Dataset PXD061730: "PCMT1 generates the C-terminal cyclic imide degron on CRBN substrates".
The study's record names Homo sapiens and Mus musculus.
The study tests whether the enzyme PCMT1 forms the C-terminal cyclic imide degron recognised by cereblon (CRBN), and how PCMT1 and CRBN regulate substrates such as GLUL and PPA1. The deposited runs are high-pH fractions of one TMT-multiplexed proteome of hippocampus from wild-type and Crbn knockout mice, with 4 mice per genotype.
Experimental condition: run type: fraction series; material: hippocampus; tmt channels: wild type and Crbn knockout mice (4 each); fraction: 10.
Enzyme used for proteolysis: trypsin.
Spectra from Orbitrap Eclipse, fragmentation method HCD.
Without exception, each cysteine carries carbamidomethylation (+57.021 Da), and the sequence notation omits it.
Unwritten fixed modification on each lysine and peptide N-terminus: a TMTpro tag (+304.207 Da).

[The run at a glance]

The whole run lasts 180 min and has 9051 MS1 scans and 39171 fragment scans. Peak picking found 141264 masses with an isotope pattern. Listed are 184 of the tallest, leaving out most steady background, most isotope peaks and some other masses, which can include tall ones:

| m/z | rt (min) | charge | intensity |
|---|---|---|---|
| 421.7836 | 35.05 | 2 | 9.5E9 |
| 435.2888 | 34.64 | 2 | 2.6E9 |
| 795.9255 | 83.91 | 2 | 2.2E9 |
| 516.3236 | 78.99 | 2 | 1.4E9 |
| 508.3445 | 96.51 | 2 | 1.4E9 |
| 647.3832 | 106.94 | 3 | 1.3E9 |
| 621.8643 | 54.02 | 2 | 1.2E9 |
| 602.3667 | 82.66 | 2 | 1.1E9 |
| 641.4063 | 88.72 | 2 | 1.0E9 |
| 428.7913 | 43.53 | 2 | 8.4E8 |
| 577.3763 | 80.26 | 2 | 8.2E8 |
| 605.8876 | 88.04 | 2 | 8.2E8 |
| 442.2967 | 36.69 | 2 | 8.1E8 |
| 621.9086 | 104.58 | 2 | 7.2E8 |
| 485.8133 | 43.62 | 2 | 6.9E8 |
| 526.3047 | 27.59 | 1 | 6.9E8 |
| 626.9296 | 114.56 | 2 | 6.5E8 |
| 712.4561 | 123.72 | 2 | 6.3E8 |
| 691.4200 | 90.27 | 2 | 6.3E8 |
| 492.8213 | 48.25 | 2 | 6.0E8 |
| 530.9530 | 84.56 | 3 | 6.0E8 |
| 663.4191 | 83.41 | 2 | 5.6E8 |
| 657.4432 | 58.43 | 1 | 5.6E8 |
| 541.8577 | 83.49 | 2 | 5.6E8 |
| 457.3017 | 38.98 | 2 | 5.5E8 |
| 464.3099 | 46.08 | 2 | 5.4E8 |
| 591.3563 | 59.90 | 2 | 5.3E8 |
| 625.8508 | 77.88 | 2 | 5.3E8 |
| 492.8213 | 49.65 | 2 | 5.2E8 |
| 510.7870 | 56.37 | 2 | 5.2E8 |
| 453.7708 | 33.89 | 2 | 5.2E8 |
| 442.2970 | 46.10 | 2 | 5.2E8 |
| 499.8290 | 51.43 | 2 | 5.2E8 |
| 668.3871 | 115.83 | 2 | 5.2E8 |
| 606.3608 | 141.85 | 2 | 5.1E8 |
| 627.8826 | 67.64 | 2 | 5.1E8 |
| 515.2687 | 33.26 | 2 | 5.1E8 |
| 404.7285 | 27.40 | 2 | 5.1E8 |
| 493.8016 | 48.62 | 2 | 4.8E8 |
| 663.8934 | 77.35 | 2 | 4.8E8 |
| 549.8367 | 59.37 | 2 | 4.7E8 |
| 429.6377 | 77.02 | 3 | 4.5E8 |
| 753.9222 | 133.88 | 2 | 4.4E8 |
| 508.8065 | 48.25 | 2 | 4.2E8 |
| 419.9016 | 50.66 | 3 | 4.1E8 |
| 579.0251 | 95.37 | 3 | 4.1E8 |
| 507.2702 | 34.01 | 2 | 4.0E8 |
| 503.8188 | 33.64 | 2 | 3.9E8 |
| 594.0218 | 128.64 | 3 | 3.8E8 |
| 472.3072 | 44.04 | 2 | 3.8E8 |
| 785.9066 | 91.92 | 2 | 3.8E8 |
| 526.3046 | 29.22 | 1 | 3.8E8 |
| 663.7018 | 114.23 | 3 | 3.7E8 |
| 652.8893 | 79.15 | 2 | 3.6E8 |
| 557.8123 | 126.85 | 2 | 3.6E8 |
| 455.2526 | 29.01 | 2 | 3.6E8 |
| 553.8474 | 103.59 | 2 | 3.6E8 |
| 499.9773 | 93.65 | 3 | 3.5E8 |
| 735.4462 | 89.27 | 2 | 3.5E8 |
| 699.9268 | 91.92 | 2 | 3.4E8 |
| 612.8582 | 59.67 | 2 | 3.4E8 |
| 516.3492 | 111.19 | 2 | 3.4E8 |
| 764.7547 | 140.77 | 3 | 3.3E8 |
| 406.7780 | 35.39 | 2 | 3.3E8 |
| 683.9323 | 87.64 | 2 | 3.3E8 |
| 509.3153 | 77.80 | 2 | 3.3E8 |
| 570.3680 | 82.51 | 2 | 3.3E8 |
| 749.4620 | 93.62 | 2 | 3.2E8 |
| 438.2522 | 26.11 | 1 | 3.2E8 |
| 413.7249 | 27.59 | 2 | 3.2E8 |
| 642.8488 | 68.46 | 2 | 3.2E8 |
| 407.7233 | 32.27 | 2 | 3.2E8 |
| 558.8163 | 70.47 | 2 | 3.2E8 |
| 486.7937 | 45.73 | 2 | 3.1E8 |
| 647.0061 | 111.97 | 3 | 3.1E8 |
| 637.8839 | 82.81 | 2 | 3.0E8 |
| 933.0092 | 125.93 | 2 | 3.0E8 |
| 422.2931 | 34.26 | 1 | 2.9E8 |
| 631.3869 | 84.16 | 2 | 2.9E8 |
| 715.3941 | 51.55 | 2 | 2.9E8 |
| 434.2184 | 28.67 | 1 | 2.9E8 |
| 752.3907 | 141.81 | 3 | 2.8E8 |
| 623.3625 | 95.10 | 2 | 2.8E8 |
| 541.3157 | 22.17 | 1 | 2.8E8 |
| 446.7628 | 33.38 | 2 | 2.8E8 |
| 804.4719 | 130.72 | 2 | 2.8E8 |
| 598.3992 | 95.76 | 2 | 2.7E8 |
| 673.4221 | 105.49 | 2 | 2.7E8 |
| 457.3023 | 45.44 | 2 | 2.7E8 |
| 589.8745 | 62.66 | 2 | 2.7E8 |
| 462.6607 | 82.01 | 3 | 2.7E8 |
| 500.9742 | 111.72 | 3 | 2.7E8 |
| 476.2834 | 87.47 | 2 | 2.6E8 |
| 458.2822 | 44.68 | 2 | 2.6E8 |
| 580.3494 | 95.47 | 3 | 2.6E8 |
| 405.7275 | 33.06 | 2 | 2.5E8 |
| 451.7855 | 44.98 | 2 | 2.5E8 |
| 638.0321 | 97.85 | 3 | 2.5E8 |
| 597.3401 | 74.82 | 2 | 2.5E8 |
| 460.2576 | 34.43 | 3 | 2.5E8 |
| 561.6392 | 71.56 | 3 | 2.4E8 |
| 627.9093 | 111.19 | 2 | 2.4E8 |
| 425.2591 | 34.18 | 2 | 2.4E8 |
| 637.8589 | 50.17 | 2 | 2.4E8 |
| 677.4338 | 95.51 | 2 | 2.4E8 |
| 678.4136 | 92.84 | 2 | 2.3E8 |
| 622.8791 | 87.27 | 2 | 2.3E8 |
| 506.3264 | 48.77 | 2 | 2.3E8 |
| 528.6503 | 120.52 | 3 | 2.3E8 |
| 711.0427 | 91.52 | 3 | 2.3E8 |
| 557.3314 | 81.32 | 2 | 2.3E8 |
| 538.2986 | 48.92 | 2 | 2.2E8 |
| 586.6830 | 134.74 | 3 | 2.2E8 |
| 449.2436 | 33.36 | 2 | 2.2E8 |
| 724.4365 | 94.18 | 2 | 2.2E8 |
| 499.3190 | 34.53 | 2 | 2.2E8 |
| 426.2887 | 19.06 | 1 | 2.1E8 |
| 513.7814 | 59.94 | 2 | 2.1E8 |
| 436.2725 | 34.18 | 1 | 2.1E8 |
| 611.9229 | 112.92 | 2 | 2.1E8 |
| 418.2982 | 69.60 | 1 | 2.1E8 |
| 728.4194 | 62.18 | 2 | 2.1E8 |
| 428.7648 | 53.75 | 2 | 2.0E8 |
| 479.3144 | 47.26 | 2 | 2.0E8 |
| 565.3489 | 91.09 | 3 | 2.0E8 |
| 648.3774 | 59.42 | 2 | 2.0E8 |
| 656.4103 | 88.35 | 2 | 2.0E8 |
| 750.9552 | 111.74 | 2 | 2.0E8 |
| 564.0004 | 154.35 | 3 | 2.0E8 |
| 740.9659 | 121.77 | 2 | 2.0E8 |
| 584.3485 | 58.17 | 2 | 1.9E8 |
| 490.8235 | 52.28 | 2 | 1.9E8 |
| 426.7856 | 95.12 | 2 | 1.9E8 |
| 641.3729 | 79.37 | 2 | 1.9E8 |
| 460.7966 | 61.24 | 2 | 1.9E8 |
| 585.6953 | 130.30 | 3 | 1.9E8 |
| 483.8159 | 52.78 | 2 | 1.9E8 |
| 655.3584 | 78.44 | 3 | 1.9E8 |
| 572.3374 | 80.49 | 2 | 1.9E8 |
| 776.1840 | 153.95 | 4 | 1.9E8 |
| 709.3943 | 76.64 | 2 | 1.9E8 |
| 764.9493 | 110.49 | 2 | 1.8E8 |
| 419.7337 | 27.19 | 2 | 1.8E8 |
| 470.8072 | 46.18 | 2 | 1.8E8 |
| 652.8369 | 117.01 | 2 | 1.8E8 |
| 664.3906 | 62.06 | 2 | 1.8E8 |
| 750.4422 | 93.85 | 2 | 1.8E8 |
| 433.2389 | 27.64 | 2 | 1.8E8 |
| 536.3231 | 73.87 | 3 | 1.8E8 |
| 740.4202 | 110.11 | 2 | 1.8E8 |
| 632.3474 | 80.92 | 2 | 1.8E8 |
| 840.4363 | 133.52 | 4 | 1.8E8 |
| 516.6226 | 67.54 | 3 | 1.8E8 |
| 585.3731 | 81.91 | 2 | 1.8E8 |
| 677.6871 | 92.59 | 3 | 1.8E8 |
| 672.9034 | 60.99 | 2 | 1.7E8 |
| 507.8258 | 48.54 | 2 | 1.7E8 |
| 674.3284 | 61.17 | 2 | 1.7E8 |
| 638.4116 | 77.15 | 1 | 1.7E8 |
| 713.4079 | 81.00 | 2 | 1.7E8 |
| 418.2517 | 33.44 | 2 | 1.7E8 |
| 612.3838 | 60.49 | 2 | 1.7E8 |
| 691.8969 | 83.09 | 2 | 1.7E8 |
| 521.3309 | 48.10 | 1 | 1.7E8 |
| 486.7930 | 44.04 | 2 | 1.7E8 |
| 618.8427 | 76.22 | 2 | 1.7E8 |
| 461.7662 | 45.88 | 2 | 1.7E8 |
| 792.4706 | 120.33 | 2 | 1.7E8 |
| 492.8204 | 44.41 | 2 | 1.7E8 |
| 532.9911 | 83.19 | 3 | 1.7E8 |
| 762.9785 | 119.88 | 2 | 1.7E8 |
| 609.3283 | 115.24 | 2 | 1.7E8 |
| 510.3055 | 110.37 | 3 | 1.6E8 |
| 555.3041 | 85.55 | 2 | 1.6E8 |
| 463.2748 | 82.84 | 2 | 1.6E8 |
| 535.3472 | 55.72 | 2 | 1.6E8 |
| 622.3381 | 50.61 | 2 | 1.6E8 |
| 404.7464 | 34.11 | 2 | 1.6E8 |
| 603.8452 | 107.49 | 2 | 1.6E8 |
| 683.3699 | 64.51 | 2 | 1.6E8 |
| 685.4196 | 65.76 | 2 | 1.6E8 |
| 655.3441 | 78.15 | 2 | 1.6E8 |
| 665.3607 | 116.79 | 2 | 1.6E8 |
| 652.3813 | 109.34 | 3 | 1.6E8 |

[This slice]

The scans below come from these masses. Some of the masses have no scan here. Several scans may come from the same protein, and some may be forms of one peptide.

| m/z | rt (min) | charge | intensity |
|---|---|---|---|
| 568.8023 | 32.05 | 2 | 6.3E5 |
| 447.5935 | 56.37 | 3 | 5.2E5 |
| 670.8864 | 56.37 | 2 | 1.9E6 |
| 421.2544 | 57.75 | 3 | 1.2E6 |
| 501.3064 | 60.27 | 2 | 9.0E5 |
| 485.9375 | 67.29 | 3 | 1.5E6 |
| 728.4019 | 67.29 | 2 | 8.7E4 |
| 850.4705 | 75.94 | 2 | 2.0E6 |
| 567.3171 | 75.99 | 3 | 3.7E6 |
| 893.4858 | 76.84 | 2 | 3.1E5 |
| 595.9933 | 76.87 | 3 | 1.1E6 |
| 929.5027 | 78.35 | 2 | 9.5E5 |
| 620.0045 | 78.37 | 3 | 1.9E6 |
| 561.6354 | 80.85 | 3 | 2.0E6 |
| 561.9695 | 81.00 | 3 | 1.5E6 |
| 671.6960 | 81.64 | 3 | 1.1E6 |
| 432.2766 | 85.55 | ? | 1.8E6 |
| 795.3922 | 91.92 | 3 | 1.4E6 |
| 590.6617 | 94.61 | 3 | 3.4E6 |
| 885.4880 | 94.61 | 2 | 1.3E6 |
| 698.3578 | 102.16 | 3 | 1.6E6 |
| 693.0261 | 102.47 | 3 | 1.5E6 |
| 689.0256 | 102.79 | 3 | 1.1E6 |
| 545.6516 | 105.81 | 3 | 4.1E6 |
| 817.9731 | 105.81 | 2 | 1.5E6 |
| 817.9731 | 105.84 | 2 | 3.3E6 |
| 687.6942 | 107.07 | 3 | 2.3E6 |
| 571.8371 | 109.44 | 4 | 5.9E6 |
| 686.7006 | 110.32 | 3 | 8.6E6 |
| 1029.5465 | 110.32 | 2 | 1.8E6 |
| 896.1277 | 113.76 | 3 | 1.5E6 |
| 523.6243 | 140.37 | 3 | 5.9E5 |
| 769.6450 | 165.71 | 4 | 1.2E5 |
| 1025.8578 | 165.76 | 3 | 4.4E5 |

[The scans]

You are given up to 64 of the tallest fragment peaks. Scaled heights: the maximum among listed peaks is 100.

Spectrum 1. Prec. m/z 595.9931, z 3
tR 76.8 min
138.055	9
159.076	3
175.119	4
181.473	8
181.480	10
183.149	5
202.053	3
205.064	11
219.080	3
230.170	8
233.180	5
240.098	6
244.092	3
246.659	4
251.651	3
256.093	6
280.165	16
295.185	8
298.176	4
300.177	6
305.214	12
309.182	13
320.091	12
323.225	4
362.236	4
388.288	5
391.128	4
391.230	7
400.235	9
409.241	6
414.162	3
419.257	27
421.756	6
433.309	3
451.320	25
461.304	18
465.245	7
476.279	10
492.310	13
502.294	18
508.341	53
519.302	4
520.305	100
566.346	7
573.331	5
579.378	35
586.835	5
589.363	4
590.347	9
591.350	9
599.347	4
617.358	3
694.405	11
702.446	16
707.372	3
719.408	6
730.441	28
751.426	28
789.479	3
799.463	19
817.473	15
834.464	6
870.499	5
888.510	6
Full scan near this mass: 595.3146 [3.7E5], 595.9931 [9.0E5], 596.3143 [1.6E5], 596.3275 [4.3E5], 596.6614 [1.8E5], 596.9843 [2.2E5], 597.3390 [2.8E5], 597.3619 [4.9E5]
Peak assignments:
451.320,y1
508.341,y2
579.378,y3
694.405,y4
751.426,y5
419.257,b1
520.305,b2
617.358,b3
730.441,b4
817.473,b5
888.510,b6
433.309,y1-H2O
834.464,y6-CH4SO
502.294,b2-H2O
599.347,b3-H2O
799.463,b5-H2O
870.499,b6-H2O
492.310,a2
589.363,a3
702.446,a4
789.479,a5
159.076,internal SA
205.064,internal M(ox)G
219.080,internal AM(ox)
244.092,internal GDA
280.165,internal PIS-H2O
298.176,internal PIS
320.091,internal M(ox)GD
391.128,internal AM(ox)GD
305.214,cleaved tag
ID: NTPISAM(ox)GDAGK
Conf.: 0.99
Competing matches: n/a
From: MAP7 domain-containing protein 2 (Map7d2, A2AG50)

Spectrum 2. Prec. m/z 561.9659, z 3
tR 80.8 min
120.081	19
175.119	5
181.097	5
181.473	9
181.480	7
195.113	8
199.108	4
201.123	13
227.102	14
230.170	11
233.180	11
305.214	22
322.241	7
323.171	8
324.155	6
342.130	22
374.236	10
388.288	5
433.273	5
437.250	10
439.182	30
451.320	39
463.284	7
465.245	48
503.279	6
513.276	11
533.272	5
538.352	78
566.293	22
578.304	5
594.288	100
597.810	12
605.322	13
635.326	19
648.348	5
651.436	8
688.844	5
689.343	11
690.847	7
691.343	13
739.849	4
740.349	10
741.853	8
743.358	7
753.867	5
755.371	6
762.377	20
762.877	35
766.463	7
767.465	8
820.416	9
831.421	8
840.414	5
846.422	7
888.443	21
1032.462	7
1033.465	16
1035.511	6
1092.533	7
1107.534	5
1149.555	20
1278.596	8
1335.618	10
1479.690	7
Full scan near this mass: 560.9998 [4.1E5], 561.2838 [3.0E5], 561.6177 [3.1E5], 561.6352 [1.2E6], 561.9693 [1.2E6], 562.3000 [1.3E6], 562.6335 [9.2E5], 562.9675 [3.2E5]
Peak assignments:
451.320,y1
538.352,y2
651.436,y3
766.463,y4
465.245,b1
594.288,b2
691.343,b3
1032.462,b6
437.250,a1
566.293,a2
324.155,internal EPP
342.130,internal PED
439.182,internal PPED
305.214,cleaved tag
767.465,y4 iso1
1033.465,b6 iso1
ID: CEPPEDISK isolated at M+1
Conf.: 0.90
Competing matches: n/a
From: MAP7 domain-containing protein 2 (Map7d2, A2AG50)

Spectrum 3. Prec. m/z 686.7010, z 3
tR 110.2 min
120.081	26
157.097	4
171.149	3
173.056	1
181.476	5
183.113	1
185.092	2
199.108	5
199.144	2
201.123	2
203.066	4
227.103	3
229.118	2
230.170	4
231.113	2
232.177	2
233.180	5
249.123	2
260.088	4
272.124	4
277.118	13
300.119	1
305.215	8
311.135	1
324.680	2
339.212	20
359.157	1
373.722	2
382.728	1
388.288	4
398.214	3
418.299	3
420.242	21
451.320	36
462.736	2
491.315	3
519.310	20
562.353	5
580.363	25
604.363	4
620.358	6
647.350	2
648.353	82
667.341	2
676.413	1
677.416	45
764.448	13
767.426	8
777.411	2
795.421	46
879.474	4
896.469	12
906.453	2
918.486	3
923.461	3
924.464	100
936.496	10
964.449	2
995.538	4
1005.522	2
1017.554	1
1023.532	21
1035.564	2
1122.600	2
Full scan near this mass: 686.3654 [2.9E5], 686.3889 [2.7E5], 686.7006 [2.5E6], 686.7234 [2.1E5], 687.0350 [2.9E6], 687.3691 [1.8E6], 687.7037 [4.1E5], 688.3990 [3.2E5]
Peak assignments:
451.320,y1
580.363,y2
677.416,y3
339.212,y3 2+
764.448,y4
382.728,y4 2+
879.474,y5
936.496,y6
1035.564,y7
420.242,b1
519.310,b2
648.353,b3
795.421,b4
924.464,b5
1023.532,b6
1122.600,b7
562.353,y2-H2O
373.722,y4-H2O 2+
918.486,y6-H2O
1017.554,y7-H2O
777.411,b4-H2O
906.453,b5-H2O
1005.522,b6-H2O
491.315,a2
620.358,a3
767.426,a4
896.469,a5
995.538,a6
157.097,internal VG
171.149,internal VV-CO
173.056,internal GD
185.092,internal SP
199.108,internal PE-CO
199.144,internal VV
201.123,internal VE-CO
203.066,internal DS
227.103,internal PE
229.118,internal VE
249.123,internal EF-CO
260.088,internal GDS
272.124,internal VGD
277.118,internal EF
300.119,internal DSP
359.157,internal VGDS
120.081,imm. F
305.215,cleaved tag
ID: DVEFEVVGDSPEK
Conf.: 0.99
Competing matches: n/a
From: SUMO-activating enzyme subunit 2 (Uba2, Q9Z1F9)

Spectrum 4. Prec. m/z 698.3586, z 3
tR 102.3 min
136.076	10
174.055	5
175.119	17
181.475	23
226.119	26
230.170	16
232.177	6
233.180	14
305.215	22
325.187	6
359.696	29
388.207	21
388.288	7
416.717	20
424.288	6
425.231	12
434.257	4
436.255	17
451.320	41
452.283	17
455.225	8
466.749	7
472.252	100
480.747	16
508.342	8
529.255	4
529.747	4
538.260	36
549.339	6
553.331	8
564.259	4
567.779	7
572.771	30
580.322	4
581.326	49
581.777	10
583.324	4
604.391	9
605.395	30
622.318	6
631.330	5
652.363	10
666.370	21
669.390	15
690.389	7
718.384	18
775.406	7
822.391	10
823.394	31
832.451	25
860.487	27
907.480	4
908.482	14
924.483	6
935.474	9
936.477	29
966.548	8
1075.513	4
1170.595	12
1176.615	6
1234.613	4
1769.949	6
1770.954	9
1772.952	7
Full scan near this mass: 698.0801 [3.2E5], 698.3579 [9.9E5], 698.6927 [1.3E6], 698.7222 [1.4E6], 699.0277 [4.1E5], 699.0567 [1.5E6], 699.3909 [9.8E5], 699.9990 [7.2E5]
Peak assignments:
451.320,y1
669.390,y2
832.451,y3
452.283,b1
581.326,b2
718.384,b3
359.696,b3 2+
775.406,b4
388.207,b4 2+
416.717,b5 2+
480.747,b6 2+
1075.513,b7
538.260,b7 2+
581.777,b8 2+
652.363,y2-NH3
622.318,y7-H2O 2+
529.255,b7-H2O 2+
529.747,b7-NH3 2+
572.771,b8-H2O 2+
424.288,a1
553.331,a2
690.389,a3
136.076,imm. Y
305.215,cleaved tag
ID: FEHGGQDSVYW(diox)K
Conf.: 0.90
Competing matches: n/a
From: F-box only protein 2 (Fbxo2, Q80UW2)

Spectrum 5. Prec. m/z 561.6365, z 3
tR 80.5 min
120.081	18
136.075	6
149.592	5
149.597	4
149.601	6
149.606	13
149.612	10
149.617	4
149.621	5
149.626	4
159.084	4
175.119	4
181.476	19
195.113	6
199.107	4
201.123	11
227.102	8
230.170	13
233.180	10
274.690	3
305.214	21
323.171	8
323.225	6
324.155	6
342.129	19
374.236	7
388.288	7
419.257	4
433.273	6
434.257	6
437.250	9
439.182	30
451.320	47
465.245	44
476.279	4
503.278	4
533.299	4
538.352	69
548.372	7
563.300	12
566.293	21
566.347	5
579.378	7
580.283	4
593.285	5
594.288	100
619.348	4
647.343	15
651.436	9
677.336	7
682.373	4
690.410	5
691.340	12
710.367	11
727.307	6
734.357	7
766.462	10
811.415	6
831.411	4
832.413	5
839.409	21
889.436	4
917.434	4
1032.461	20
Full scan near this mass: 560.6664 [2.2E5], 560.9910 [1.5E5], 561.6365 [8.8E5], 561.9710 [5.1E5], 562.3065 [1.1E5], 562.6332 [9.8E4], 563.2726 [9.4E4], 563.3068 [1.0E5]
Peak assignments:
451.320,y1
538.352,y2
651.436,y3
766.462,y4
465.245,b1
594.288,b2
691.340,b3
917.434,b5
1032.461,b6
437.250,a1
566.293,a2
889.436,a5
195.113,internal PP
199.107,internal EP-CO
201.123,internal IS
227.102,internal EP
324.155,internal EPP
342.129,internal PED
439.182,internal PPED
305.214,cleaved tag
ID: CEPPEDISK
Conf.: 0.99
Competing matches: n/a
From: MAP7 domain-containing protein 2 (Map7d2, A2AG50)

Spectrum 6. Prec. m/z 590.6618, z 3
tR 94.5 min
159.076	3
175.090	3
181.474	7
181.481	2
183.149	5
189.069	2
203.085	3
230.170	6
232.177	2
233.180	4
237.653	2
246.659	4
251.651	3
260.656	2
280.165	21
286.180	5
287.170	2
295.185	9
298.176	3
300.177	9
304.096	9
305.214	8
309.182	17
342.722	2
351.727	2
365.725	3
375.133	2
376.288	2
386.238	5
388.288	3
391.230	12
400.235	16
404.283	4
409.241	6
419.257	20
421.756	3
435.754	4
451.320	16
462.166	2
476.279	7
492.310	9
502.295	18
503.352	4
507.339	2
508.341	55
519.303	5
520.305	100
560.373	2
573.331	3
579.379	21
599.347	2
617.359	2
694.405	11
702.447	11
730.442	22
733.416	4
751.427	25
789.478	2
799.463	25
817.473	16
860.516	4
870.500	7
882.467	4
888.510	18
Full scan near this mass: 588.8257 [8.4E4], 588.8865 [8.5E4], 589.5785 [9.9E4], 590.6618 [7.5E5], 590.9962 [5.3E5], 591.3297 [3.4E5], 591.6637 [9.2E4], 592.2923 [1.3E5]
Against scan 1, the neutral mass is about 15.99 Da lighter. Recurring here: scan 1's b4, b5, b6, y1, y2, y3, y4 and y5.
Peak assignments:
451.320,y1
508.341,y2
579.379,y3
694.405,y4
751.427,y5
882.467,y6
419.257,b1
520.305,b2
617.359,b3
730.442,b4
817.473,b5
888.510,b6
733.416,y5-H2O
502.295,b2-H2O
599.347,b3-H2O
799.463,b5-H2O
870.500,b6-H2O
492.310,a2
702.447,a4
789.478,a5
860.516,a6
159.076,internal SA
175.090,internal AM-CO
189.069,internal MG
203.085,internal AM
280.165,internal PIS-H2O
298.176,internal PIS
304.096,internal MGD
375.133,internal AMGD
305.214,cleaved tag
ID: NTPISAMGDAGK
Conf.: 0.99
Competing matches: n/a
From: MAP7 domain-containing protein 2 (Map7d2, A2AG50)

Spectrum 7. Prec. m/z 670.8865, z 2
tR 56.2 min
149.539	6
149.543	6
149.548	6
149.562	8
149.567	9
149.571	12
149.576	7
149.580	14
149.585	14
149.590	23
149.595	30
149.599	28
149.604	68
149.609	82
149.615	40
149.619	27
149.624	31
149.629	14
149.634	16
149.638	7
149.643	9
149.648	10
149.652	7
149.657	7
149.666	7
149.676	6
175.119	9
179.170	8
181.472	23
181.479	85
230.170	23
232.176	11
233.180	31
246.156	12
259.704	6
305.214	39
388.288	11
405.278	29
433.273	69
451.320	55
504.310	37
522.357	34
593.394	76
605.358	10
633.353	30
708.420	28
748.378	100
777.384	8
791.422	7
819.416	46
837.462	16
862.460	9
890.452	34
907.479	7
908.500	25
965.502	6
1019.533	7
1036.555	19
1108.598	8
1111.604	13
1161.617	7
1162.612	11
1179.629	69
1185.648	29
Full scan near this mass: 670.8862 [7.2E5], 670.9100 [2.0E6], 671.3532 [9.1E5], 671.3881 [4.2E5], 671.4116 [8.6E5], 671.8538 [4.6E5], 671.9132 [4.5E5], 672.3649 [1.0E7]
Peak assignments:
451.320,y1
522.357,y2
593.394,y3
708.420,y4
837.462,y5
908.500,y6
433.273,b1
504.310,b2
633.353,b3
748.378,b4
819.416,b5
890.452,b6
405.278,a1
605.358,a3
791.422,a5
862.460,a6
305.214,cleaved tag
ID: QAEDAAK
Conf.: 0.99
Competing matches: n/a
From: SUMO-activating enzyme subunit 2 (Uba2, Q9Z1F9)

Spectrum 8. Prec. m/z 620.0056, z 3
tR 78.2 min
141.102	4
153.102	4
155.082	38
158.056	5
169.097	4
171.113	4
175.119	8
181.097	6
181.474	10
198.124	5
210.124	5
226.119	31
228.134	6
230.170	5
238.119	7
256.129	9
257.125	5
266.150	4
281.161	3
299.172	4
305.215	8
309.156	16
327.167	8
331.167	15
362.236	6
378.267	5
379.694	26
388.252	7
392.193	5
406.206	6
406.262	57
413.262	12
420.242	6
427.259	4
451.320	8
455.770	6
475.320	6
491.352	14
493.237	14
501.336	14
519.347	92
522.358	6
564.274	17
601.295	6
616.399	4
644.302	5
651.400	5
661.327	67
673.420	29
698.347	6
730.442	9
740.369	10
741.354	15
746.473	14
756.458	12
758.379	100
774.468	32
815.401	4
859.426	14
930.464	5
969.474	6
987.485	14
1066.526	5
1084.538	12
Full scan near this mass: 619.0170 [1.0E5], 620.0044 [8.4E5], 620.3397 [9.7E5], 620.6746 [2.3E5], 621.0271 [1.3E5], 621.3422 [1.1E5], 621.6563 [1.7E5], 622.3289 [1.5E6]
Peak assignments:
175.119,y1
406.206,y4
493.237,y5
564.274,y6
661.327,y7
331.167,y7 2+
758.379,y8
379.694,y8 2+
859.426,y9
930.464,y10
987.485,y11
1084.538,y12
406.262,b1
519.347,b2
616.399,b3
673.420,b4
774.468,b5
238.119,y5-H2O 2+
644.302,y7-NH3
740.369,y8-H2O
741.354,y8-NH3
969.474,y11-H2O
1066.526,y12-H2O
501.336,b2-H2O
756.458,b5-H2O
378.267,a1
491.352,a2
746.473,a5
141.102,internal PA-CO
155.082,internal PG
169.097,internal PA
226.119,internal PGA
256.129,internal PGT
266.150,internal PPA
327.167,internal TPGA
305.215,cleaved tag
ID: TLPGTPGATPPASGSSR
Conf.: 0.99
Competing matches: n/a
From: Dystrophia myotonica WD repeat-containing protein (Dmwd, Q08274)

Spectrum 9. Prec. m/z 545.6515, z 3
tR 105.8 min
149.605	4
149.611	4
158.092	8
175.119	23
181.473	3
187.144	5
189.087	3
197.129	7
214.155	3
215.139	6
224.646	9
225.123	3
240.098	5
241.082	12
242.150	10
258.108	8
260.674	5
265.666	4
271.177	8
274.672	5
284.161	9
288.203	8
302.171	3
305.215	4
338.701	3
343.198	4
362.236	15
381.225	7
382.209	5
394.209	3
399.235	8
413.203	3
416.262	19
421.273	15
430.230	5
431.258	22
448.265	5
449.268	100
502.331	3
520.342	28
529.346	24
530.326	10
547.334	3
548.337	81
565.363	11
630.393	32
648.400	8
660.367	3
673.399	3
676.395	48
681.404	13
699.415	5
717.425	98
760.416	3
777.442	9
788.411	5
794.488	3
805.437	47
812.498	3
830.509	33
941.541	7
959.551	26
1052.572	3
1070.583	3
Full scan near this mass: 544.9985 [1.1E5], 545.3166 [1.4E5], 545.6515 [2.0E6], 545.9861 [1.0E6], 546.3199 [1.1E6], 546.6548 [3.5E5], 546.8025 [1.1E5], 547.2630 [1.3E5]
Peak assignments:
175.119,y1
288.203,y2
416.262,y3
529.346,y4
630.393,y5
717.425,y6
830.509,y7
959.551,y8
362.236,b1
449.268,b2
548.337,b3
676.395,b4
805.437,b5
158.092,y1-NH3
271.177,y2-NH3
399.235,y3-NH3
699.415,y6-H2O
812.498,y7-H2O
941.541,y8-H2O
1070.583,y9-NH3
431.258,b2-H2O
530.326,b3-H2O
788.411,b5-NH3
421.273,a2
520.342,a3
648.400,a4
777.442,a5
187.144,internal TI-CO
189.087,internal ST
197.129,internal TI-H2O
214.155,internal IQ-CO
215.139,internal TI
240.098,internal QE-H2O
242.150,internal IQ
258.108,internal QE
284.161,internal LST-H2O
302.171,internal LST
343.198,internal TIQ
430.230,internal STIQ
305.215,cleaved tag
ID: GSVQELSTIQIR
Conf.: 0.99
Competing matches: n/a
From: A-type voltage-gated potassium channel KCND2 (Kcnd2, Q9Z0V2)

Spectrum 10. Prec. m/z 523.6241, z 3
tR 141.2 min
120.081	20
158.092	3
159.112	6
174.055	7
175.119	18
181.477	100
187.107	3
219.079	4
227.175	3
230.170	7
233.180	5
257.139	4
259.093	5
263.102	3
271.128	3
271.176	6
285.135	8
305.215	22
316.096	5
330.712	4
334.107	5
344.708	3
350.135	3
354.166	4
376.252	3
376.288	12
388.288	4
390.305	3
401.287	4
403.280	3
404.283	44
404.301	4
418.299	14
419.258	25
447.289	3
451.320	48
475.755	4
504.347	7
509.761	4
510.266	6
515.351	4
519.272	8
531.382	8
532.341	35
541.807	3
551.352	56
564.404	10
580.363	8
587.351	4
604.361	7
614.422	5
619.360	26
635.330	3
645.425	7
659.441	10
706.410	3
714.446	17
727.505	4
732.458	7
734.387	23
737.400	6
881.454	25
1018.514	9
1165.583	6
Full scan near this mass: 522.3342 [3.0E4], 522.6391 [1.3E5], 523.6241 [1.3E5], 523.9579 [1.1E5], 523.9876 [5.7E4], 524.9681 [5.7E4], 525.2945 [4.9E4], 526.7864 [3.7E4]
Peak assignments:
175.119,y1
401.287,y3
619.360,y5
734.387,y6
881.454,y7
1018.514,y8
509.761,y8 2+
1165.583,y9
404.283,b1
551.352,b2
344.708,b3 2+
475.755,b5 2+
519.272,b6 2+
158.092,y1-NH3
271.176,y2-NH3
510.266,b6-H2O 2+
376.288,a1
316.096,internal DSM-H2O
334.107,internal DSM
350.135,internal FDS
120.081,imm. F
305.215,cleaved tag
ID: VFHFDSMLLR
Conf.: 0.99
Competing matches: n/a
From: Dystrophia myotonica WD repeat-containing protein (Dmwd, Q08274)

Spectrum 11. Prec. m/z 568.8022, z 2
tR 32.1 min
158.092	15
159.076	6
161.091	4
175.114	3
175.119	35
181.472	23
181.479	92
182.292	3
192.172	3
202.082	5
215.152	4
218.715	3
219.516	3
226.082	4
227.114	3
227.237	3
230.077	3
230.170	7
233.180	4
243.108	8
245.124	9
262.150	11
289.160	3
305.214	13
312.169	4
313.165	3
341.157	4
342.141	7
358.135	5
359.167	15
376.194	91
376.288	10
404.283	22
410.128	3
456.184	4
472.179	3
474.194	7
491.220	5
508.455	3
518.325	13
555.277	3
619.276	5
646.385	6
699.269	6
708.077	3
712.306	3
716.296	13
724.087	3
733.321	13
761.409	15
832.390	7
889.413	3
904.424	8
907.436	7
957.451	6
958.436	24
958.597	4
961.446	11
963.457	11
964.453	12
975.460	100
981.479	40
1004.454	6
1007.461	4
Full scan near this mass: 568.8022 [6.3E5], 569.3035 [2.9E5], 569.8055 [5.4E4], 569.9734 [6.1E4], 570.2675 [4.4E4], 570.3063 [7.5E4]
Peak assignments:
175.119,y1
262.150,y2
376.194,y3
491.220,y4
619.276,y5
733.321,y6
404.283,b1
518.325,b2
646.385,b3
761.409,b4
158.092,y1-NH3
245.124,y2-NH3
359.167,y3-NH3
474.194,y4-NH3
716.296,y6-NH3
376.288,a1
358.135,internal NQD
472.179,internal NQDN
305.214,cleaved tag
ID: VNQDNSR
Conf.: 0.99
Competing matches: n/a
From: U11/U12 small nuclear ribonucleoprotein 48 kDa protein (Snrnp48, Q9D361)

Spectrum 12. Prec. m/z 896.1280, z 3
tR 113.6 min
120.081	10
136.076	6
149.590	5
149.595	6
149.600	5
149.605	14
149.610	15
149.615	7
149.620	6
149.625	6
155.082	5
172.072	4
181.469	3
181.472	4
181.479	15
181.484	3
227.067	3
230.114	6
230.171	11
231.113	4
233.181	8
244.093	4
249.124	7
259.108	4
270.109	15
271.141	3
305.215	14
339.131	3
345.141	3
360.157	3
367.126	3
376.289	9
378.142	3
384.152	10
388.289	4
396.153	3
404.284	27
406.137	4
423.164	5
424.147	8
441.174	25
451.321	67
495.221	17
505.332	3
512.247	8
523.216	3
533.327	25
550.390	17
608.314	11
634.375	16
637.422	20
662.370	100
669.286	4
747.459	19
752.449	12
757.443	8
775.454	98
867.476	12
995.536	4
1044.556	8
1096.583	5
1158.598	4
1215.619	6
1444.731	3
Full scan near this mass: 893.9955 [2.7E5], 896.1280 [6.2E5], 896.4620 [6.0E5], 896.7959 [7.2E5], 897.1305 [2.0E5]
Peak assignments:
451.321,y1
550.390,y2
637.422,y3
752.449,y4
867.476,y5
995.536,y6
1096.583,y7
404.284,b1
533.327,b2
662.370,b3
775.454,b4
1044.556,b7
1158.598,b8
1215.619,b9
757.443,b4-H2O
376.289,a1
505.332,a2
634.375,a3
747.459,a4
155.082,internal PG
172.072,internal NG
230.114,internal TQ
231.113,internal FT-H2O
244.093,internal QD
249.124,internal FT
270.109,internal PGD
271.141,internal NGV
345.141,internal TQD
384.152,internal PGDN
441.174,internal PGDNG
120.081,imm. F
305.215,cleaved tag
ID: VEELPGDNGVEFTQDDSVK
Conf.: 0.99
Competing matches: n/a
From: F-box only protein 2 (Fbxo2, Q80UW2)

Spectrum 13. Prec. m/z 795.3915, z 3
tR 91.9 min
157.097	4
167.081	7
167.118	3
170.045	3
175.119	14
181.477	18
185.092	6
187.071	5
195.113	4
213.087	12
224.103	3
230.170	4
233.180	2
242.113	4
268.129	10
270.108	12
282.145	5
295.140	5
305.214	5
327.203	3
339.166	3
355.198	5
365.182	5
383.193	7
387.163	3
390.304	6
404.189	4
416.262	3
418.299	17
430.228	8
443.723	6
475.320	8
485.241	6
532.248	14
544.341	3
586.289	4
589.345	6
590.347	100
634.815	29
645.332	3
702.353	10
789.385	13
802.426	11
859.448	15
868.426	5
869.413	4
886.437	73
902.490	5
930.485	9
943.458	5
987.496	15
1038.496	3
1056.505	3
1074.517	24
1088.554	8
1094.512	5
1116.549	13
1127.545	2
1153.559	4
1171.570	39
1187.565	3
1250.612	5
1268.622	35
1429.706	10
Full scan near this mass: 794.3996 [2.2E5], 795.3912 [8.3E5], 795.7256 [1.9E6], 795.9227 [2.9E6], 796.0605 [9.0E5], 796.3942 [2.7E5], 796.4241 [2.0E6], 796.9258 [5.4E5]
Peak assignments:
175.119,y1
404.189,y4
532.248,y6
645.332,y7
702.353,y8
789.385,y9
886.437,y10
443.723,y10 2+
1074.517,y12
1171.570,y13
586.289,y13 2+
1268.622,y14
634.815,y14 2+
418.299,b1
475.320,b2
590.347,b3
802.426,b5
859.448,b6
930.485,b7
1116.549,b9
387.163,y4-NH3
868.426,y10-H2O
869.413,y10-NH3
485.241,y11-H2O 2+
1056.505,y12-H2O
1153.559,y13-H2O
1250.612,y14-H2O
390.304,a1
902.490,a7
1088.554,a9
157.097,internal PS-CO
167.081,internal PS-H2O
167.118,internal PP-CO
185.092,internal PS
187.071,internal GE
195.113,internal PP
213.087,internal DP
224.103,internal PSG-H2O
242.113,internal PSG
270.108,internal GDP
282.145,internal PPS
355.198,internal PSGL
383.193,internal PPST
305.214,cleaved tag
ID: LGDPDGAGEPPSTPSGLGAGGDR
Conf.: 0.99
Competing matches: n/a
From: Dystrophia myotonica WD repeat-containing protein (Dmwd, Q08274)

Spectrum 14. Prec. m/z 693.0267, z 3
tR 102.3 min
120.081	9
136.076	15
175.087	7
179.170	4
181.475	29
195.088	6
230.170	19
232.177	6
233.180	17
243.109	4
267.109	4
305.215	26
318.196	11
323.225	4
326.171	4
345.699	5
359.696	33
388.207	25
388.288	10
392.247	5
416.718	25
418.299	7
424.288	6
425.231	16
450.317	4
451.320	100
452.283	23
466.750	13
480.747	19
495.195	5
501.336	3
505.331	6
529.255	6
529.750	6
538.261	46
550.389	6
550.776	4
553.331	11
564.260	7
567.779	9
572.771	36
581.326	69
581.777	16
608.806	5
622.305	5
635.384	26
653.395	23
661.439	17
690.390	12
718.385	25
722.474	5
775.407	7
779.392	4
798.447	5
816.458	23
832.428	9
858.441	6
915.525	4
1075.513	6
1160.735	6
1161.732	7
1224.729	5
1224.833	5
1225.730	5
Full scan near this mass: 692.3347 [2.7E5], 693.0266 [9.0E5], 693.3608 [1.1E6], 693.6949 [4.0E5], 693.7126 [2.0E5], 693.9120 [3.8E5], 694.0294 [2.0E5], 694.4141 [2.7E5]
Against scan 4, the neutral mass is about 16.00 Da lighter. Recurring here: that scan's b4, b4 2+, b5 2+, b6 2+, b7, b7 2+, b8 2+ and y1. Moved by the same mass: that scan's y2 to 653.395, y3 to 816.458.
Peak assignments:
451.320,y1
653.395,y2
816.458,y3
915.525,y4
452.283,b1
581.326,b2
718.385,b3
359.696,b3 2+
775.407,b4
388.207,b4 2+
832.428,b5
416.718,b5 2+
480.747,b6 2+
1075.513,b7
538.261,b7 2+
581.777,b8 2+
635.384,y2-H2O
798.447,y3-H2O
529.255,b7-H2O 2+
529.750,b7-NH3 2+
572.771,b8-H2O 2+
622.305,b9-H2O 2+
424.288,a1
553.331,a2
690.390,a3
195.088,internal HG
243.109,internal GGQ
267.109,internal EH
120.081,imm. F
136.076,imm. Y
305.215,cleaved tag
ID: FEHGGQDSVYW(ox)K
Conf.: 0.90
Competing matches: n/a
From: F-box only protein 2 (Fbxo2, Q80UW2)

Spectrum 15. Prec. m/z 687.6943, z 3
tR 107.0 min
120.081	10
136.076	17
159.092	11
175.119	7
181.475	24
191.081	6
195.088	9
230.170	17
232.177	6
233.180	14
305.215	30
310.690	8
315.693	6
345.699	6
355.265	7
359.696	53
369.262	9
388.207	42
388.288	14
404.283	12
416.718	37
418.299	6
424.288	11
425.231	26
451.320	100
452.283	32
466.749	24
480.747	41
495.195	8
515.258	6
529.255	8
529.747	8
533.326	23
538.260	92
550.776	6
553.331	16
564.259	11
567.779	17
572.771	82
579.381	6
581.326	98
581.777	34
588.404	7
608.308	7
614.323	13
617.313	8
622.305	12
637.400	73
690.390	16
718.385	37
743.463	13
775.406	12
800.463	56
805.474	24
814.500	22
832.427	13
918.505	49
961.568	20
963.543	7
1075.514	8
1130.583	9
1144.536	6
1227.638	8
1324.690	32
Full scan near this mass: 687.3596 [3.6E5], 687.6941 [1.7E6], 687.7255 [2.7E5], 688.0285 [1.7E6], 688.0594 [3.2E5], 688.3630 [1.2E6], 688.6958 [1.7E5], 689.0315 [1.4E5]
Compared with scan 14, the neutral mass is about 16.00 Da lighter. Recurring here: scan 14's b4 2+, b5, b5 2+, b6 2+, b7, b7 2+, b8 2+ and y1. Shifted by that mass: that scan's y2 to 637.400, y3 to 800.463.
Peak assignments:
451.320,y1
637.400,y2
800.463,y3
452.283,b1
581.326,b2
718.385,b3
359.696,b3 2+
775.406,b4
388.207,b4 2+
832.427,b5
416.718,b5 2+
480.747,b6 2+
1075.514,b7
538.260,b7 2+
581.777,b8 2+
310.690,y2-NH3 2+
529.255,b7-H2O 2+
529.747,b7-NH3 2+
1144.536,b8-H2O
572.771,b8-H2O 2+
622.305,b9-H2O 2+
424.288,a1
553.331,a2
690.390,a3
195.088,internal HG
120.081,imm. F
136.076,imm. Y
159.092,imm. W
305.215,cleaved tag
ID: FEHGGQDSVYWK
Conf.: 0.99
Competing matches: n/a
From: F-box only protein 2 (Fbxo2, Q80UW2)

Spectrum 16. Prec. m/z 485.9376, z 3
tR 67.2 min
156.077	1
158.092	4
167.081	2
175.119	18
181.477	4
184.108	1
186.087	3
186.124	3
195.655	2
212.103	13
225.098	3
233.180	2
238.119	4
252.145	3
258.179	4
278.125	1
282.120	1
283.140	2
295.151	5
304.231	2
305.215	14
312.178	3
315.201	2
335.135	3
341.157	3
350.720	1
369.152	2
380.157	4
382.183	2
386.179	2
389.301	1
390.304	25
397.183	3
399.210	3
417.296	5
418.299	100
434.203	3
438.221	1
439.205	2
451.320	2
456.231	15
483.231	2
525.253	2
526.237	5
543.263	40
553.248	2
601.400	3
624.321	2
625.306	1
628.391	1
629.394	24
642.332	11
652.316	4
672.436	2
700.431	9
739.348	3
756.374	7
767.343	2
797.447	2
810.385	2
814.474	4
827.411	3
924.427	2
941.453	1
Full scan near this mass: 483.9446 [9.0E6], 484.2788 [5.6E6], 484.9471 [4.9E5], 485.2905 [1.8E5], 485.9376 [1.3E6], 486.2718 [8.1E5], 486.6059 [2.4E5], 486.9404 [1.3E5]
Peak assignments:
175.119,y1
312.178,y2
399.210,y3
456.231,y4
543.263,y5
642.332,y6
756.374,y7
827.411,y8
941.453,y9
418.299,b1
629.394,b3
700.431,b4
814.474,b5
158.092,y1-NH3
295.151,y2-NH3
382.183,y3-NH3
438.221,y4-H2O
439.205,y4-NH3
525.253,y5-H2O
526.237,y5-NH3
624.321,y6-H2O
625.306,y6-NH3
739.348,y7-NH3
810.385,y8-NH3
924.427,y9-NH3
797.447,b5-NH3
390.304,a1
601.400,a3
672.436,a4
184.108,internal PN-CO
186.087,internal NA
212.103,internal PN
225.098,internal SH
282.120,internal GSH
283.140,internal PNA
369.152,internal SGSH
397.183,internal PNAN
305.215,cleaved tag
ID: IPNANVSGSHR
Conf.: 0.99
Competing matches: n/a
From: A-type voltage-gated potassium channel KCND2 (Kcnd2, Q9Z0V2)

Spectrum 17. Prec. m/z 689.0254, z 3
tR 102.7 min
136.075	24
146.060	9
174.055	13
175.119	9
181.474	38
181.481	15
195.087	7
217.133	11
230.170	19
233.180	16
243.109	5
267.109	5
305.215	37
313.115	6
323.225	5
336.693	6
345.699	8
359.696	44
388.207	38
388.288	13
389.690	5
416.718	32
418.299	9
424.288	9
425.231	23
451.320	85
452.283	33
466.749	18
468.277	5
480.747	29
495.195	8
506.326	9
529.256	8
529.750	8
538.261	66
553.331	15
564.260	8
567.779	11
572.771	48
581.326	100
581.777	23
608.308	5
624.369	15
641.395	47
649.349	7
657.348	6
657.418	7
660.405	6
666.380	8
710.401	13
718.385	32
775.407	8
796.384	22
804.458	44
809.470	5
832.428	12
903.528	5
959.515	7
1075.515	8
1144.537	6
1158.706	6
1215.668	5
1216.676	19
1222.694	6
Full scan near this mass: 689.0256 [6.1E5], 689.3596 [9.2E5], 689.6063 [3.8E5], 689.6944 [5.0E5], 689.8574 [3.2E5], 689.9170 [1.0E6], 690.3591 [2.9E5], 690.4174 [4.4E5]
Against scan 15, this peptide measures about 3.99 Da heavier. Shared peaks include scan 15's b4 2+, b5, b5 2+, b6 2+, b7, b7 2+, b8 2+ and y1. Moved by the same mass: that scan's y2 to 641.395, y3 to 804.458.
Peak assignments:
451.320,y1
641.395,y2
804.458,y3
903.528,y4
452.283,b1
581.326,b2
718.385,b3
359.696,b3 2+
775.407,b4
388.207,b4 2+
832.428,b5
416.718,b5 2+
480.747,b6 2+
1075.515,b7
538.261,b7 2+
581.777,b8 2+
624.369,y2-NH3
529.256,b7-H2O 2+
529.750,b7-NH3 2+
1144.537,b8-H2O
572.771,b8-H2O 2+
424.288,a1
553.331,a2
195.087,internal HG
243.109,internal GGQ
267.109,internal EH
136.075,imm. Y
305.215,cleaved tag
ID: FEHGGQDSVYW(kyn)K
Conf.: 0.90
Competing matches: n/a
From: F-box only protein 2 (Fbxo2, Q80UW2)

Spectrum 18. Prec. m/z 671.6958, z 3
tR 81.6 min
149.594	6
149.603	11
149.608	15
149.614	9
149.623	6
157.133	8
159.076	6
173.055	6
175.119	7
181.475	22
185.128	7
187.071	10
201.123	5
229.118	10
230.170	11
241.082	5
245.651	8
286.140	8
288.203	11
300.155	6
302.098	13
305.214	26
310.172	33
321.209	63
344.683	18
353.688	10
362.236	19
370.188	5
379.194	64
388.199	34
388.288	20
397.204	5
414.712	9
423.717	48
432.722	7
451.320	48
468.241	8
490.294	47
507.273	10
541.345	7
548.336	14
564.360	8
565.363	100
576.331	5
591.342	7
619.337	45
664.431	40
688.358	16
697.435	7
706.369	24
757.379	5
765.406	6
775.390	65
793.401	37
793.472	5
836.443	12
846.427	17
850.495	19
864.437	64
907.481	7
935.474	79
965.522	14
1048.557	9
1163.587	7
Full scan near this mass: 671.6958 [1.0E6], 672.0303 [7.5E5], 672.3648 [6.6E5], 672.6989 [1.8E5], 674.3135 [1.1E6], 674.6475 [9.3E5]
Peak assignments:
451.320,y1
565.363,y2
664.431,y3
793.472,y4
850.495,y5
965.522,y6
362.236,b1
490.294,b2
619.337,b3
706.369,b4
793.401,b5
864.437,b6
935.474,b7
1048.557,b8
1163.587,b9
548.336,y2-NH3
688.358,b4-H2O
775.390,b5-H2O
846.427,b6-H2O
591.342,a3
765.406,a5
836.443,a6
907.481,a7
157.133,internal AL-CO
159.076,internal SA
173.055,internal N(deam)G
185.128,internal AL
187.071,internal GE
201.123,internal LN(deam)-CO
229.118,internal LN(deam)
286.140,internal LN(deam)G
300.155,internal ALN(deam)
302.098,internal N(deam)GE
305.214,cleaved tag
ID: GQESSAALN(deam)GEVNK
Conf.: 0.99
Competing matches: n/a
From: RIKEN cDNA D430041D05 gene (D430041D05Rik, A0A2R8VKG2)

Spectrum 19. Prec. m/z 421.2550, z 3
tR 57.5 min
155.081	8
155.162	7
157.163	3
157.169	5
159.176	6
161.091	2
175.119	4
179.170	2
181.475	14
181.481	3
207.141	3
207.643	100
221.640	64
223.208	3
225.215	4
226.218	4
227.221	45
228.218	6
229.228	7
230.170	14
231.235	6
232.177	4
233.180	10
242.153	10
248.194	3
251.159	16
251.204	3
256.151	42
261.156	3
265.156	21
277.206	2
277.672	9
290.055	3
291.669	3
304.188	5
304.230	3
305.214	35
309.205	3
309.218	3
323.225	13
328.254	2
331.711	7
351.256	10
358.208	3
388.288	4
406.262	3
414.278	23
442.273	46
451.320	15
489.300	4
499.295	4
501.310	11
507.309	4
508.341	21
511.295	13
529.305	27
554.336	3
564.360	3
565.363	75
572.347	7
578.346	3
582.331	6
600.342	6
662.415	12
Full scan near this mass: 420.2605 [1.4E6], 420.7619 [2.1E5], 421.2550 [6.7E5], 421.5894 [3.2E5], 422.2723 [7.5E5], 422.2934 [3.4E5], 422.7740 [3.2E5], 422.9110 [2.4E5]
Peak assignments:
451.320,y1
508.341,y2
565.363,y3
662.415,y4
331.711,y4 2+
442.273,b1
221.640,b1 2+
529.305,b2
265.156,b2 2+
600.342,b3
511.295,b2-H2O
256.151,b2-H2O 2+
582.331,b3-H2O
291.669,b3-H2O 2+
414.278,a1
501.310,a2
572.347,a3
155.081,internal PG
305.214,cleaved tag
ID: HSAPGGK
Conf.: 0.99
Competing matches: n/a
From: MAP7 domain-containing protein 2 (Map7d2, A2AG50)

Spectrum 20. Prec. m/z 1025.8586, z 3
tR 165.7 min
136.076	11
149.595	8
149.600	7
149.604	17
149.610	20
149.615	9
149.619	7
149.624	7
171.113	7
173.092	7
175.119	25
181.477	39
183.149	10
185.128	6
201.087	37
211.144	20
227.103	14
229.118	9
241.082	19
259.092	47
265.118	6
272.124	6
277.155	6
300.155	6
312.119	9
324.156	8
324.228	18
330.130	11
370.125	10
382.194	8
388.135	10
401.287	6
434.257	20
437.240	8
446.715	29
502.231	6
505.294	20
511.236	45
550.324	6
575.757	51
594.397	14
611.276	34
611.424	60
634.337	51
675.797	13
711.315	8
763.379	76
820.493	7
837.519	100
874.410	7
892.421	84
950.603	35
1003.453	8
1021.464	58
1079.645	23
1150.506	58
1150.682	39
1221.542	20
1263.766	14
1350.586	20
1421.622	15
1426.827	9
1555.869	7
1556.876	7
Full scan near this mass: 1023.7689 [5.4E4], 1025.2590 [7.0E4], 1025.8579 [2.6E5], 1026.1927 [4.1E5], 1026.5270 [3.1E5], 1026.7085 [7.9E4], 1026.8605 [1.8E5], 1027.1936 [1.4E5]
Peak assignments:
175.119,y1
401.287,y3
611.424,y5
837.519,y7
950.603,y8
1079.645,y9
1150.682,y10
1263.766,y11
1426.827,y12
1555.869,y13
434.257,b1
505.294,b2
634.337,b3
763.379,b4
892.421,b5
1021.464,b6
1150.506,b7
1221.542,b8
1350.586,b9
1421.622,b10
594.397,y5-NH3
820.493,y7-NH3
874.410,b5-H2O
1003.453,b6-H2O
171.113,internal AV
173.092,internal AE-CO
183.149,internal LP-CO
185.128,internal LA
201.087,internal AE
211.144,internal LP
227.103,internal PE
229.118,internal VE
241.082,internal EE-H2O
259.092,internal EE
272.124,internal AEA
277.155,internal YL
300.155,internal EAV
312.119,internal AEE-H2O
324.156,internal PEP
324.228,internal PLL
330.130,internal AEE
370.125,internal EEE-H2O
388.135,internal EEE
437.240,internal LPEP
550.324,internal PEPLL
136.076,imm. Y
1556.876,y13 iso1
ID: EAEEEEEAEAVEYLAELPEPLLLR
Conf.: 0.99
Competing matches: n/a
From: F-box only protein 2 (Fbxo2, Q80UW2)

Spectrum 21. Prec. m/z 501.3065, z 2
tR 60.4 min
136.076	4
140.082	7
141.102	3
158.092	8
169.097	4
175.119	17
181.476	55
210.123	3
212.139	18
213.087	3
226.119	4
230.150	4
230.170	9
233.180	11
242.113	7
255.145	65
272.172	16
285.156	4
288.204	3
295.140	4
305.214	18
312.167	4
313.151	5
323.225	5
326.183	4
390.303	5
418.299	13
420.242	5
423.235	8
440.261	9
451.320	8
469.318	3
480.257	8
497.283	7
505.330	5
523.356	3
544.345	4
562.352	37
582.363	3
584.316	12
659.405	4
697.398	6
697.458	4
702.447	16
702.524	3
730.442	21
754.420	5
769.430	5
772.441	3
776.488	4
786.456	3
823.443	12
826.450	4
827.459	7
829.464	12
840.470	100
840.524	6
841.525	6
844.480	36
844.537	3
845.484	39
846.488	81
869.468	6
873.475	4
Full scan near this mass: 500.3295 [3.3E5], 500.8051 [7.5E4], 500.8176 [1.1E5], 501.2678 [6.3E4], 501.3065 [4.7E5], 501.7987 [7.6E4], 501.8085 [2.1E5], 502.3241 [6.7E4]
Peak assignments:
175.119,y1
272.172,y2
440.261,y4
497.283,y5
584.316,y6
418.299,b1
505.330,b2
562.352,b3
659.405,b4
730.442,b5
158.092,y1-NH3
255.145,y2-NH3
326.183,y3-NH3
423.235,y4-NH3
480.257,y5-NH3
544.345,b3-H2O
390.303,a1
702.447,a5
226.119,internal GPA
242.113,internal SGP
313.151,internal SGPA
305.214,cleaved tag
ID: LSGPAPR
Conf.: 0.99
Competing matches: n/a
From: Dystrophia myotonica WD repeat-containing protein (Dmwd, Q08274)

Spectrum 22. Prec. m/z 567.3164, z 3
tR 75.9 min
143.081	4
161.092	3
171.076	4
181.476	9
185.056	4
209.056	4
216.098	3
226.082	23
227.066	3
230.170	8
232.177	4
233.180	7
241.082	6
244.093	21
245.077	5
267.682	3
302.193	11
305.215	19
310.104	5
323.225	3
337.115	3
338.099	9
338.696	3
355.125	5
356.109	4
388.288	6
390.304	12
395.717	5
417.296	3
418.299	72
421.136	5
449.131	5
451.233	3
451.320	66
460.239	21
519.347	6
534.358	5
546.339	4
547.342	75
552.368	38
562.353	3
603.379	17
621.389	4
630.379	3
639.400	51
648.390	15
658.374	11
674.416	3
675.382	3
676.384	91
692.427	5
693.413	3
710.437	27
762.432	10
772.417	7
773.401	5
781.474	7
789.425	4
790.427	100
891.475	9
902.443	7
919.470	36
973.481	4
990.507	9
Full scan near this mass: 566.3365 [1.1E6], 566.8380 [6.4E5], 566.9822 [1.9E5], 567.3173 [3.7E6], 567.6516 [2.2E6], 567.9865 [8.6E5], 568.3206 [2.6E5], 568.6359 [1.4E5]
Peak assignments:
451.320,y1
552.368,y2
639.400,y3
710.437,y4
781.474,y5
418.299,b1
547.342,b2
676.384,b3
790.427,b4
919.470,b5
990.507,b6
534.358,y2-H2O
267.682,y2-H2O 2+
621.389,y3-H2O
692.427,y4-H2O
693.413,y4-NH3
658.374,b3-H2O
772.417,b4-H2O
773.401,b4-NH3
902.443,b5-NH3
973.481,b6-NH3
390.304,a1
519.347,a2
648.390,a3
762.432,a4
891.475,a5
143.081,internal AA
216.098,internal EN-CO
226.082,internal EN-H2O
244.093,internal EN
305.215,cleaved tag
ID: LEENEAASTK
Conf.: 0.99
Competing matches: n/a
From: SUMO-activating enzyme subunit 2 (Uba2, Q9Z1F9)

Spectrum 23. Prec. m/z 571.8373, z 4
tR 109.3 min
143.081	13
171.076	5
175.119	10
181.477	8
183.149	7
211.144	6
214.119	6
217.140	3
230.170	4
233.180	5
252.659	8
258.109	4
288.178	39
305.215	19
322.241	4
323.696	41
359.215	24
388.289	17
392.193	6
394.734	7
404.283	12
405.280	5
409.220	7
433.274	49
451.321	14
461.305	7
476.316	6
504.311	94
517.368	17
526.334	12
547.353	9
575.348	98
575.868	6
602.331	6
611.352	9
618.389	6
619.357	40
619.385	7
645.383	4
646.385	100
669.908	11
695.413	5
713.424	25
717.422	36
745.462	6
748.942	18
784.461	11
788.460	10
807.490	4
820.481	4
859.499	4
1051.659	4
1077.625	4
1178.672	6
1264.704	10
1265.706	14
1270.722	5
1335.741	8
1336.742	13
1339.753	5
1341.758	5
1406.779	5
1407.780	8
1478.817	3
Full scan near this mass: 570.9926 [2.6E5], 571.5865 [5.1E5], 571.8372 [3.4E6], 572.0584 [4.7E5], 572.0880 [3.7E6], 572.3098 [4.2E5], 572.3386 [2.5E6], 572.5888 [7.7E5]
Peak assignments:
175.119,y1
409.220,y3
619.357,y5
1051.659,y6
526.334,y6 2+
575.868,y7 2+
619.385,y8 2+
669.908,y9 2+
713.424,y10 2+
748.942,y11 2+
784.461,y12 2+
433.274,b1
504.311,b2
575.348,b3
646.385,b4
717.422,b5
788.460,b6
859.499,b7
392.193,y3-NH3
602.331,y5-NH3
405.280,a1
476.316,a2
547.353,a3
618.389,a4
143.081,internal AA
183.149,internal PI-CO
211.144,internal PI
214.119,internal AAA
305.215,cleaved tag
ID: QAAAAAASTSVKPIFSR
Conf.: 0.99
Competing matches: n/a
From: NADH dehydrogenase [ubiquinone] 1 alpha subcomplex subunit 6 (Ndufa6, Q9CQZ5)

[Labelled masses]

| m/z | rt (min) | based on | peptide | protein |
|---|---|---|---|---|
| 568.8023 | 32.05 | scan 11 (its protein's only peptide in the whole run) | VNQDNSR | Snrnp48 (rests on one peptide) |
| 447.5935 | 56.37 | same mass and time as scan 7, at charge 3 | QAEDAAK | Uba2 |
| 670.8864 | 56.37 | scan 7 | QAEDAAK | Uba2 |
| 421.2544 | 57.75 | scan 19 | HSAPGGK | Map7d2 |
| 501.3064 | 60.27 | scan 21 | LSGPAPR | Dmwd |
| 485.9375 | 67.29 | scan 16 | IPNANVSGSHR | Kcnd2 |
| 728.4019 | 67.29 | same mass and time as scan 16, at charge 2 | IPNANVSGSHR | Kcnd2 |
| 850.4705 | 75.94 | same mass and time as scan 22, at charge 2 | LEENEAASTK | Uba2 |
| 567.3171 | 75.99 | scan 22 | LEENEAASTK | Uba2 |
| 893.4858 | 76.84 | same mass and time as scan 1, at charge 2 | NTPISAM(ox)GDAGK | Map7d2 |
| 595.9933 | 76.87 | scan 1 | NTPISAM(ox)GDAGK | Map7d2 |
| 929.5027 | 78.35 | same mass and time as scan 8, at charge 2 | TLPGTPGATPPASGSSR | Dmwd |
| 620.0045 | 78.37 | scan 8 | TLPGTPGATPPASGSSR | Dmwd |
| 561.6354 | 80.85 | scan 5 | CEPPEDISK | Map7d2 |
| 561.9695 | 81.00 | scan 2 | CEPPEDISK isolated at M+1 | Map7d2 |
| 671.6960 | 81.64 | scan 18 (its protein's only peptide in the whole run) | GQESSAALN(deam)GEVNK | RIKEN cDNA D430041D05 gene (A0A2R8VKG2) (rests on one peptide) |
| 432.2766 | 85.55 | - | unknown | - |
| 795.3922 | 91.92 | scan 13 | LGDPDGAGEPPSTPSGLGAGGDR | Dmwd |
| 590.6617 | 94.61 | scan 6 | NTPISAMGDAGK | Map7d2 |
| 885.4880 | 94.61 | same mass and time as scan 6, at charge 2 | NTPISAMGDAGK | Map7d2 |
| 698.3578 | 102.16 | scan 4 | FEHGGQDSVYW(diox)K | Fbxo2 |
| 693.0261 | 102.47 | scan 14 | FEHGGQDSVYW(ox)K | Fbxo2 |
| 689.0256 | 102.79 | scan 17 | FEHGGQDSVYW(kyn)K | Fbxo2 |
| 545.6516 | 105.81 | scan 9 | GSVQELSTIQIR | Kcnd2 |
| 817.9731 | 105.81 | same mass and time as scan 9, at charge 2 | GSVQELSTIQIR | Kcnd2 |
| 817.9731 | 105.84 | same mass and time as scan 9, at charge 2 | GSVQELSTIQIR | Kcnd2 |
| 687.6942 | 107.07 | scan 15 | FEHGGQDSVYWK | Fbxo2 |
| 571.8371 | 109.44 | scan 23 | QAAAAAASTSVKPIFSR | Ndufa6 |
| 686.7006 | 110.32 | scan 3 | DVEFEVVGDSPEK | Uba2 |
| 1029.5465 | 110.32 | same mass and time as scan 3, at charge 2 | DVEFEVVGDSPEK | Uba2 |
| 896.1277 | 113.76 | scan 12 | VEELPGDNGVEFTQDDSVK | Fbxo2 |
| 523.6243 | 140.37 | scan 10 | VFHFDSMLLR | Dmwd |
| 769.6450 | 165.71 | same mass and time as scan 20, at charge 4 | EAEEEEEAEAVEYLAELPEPLLLR | Fbxo2 |
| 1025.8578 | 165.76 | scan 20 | EAEEEEEAEAVEYLAELPEPLLLR | Fbxo2 |

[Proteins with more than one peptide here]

- Scans 1, 2, 5, 6 and 19: 3 peptides of MAP7 domain-containing protein 2 (Map7d2, A2AG50). These scans cover residues 274-285, 320-328 and 425-431 of its 781 residues.
- Scans 3, 7 and 22: 3 peptides of SUMO-activating enzyme subunit 2 (Uba2, Q9Z1F9). These scans cover residues 539-551, 556-562 and 612-621 of its 638 residues.
- Scans 4, 12, 14, 15, 17 and 20: 3 peptides of F-box only protein 2 (Fbxo2, Q80UW2). These scans cover residues 38-61, 152-170 and 270-281 of its 297 residues.
- Scans 8, 10, 13 and 21: 4 peptides of Dystrophia myotonica WD repeat-containing protein (Dmwd, Q08274). These scans cover residues 100-122, 307-316, 453-469 and 555-561 of its 665 residues.
- Scans 9 and 16: 2 peptides of A-type voltage-gated potassium channel KCND2 (Kcnd2, Q9Z0V2). These scans cover residues 540-562 of its 630 residues.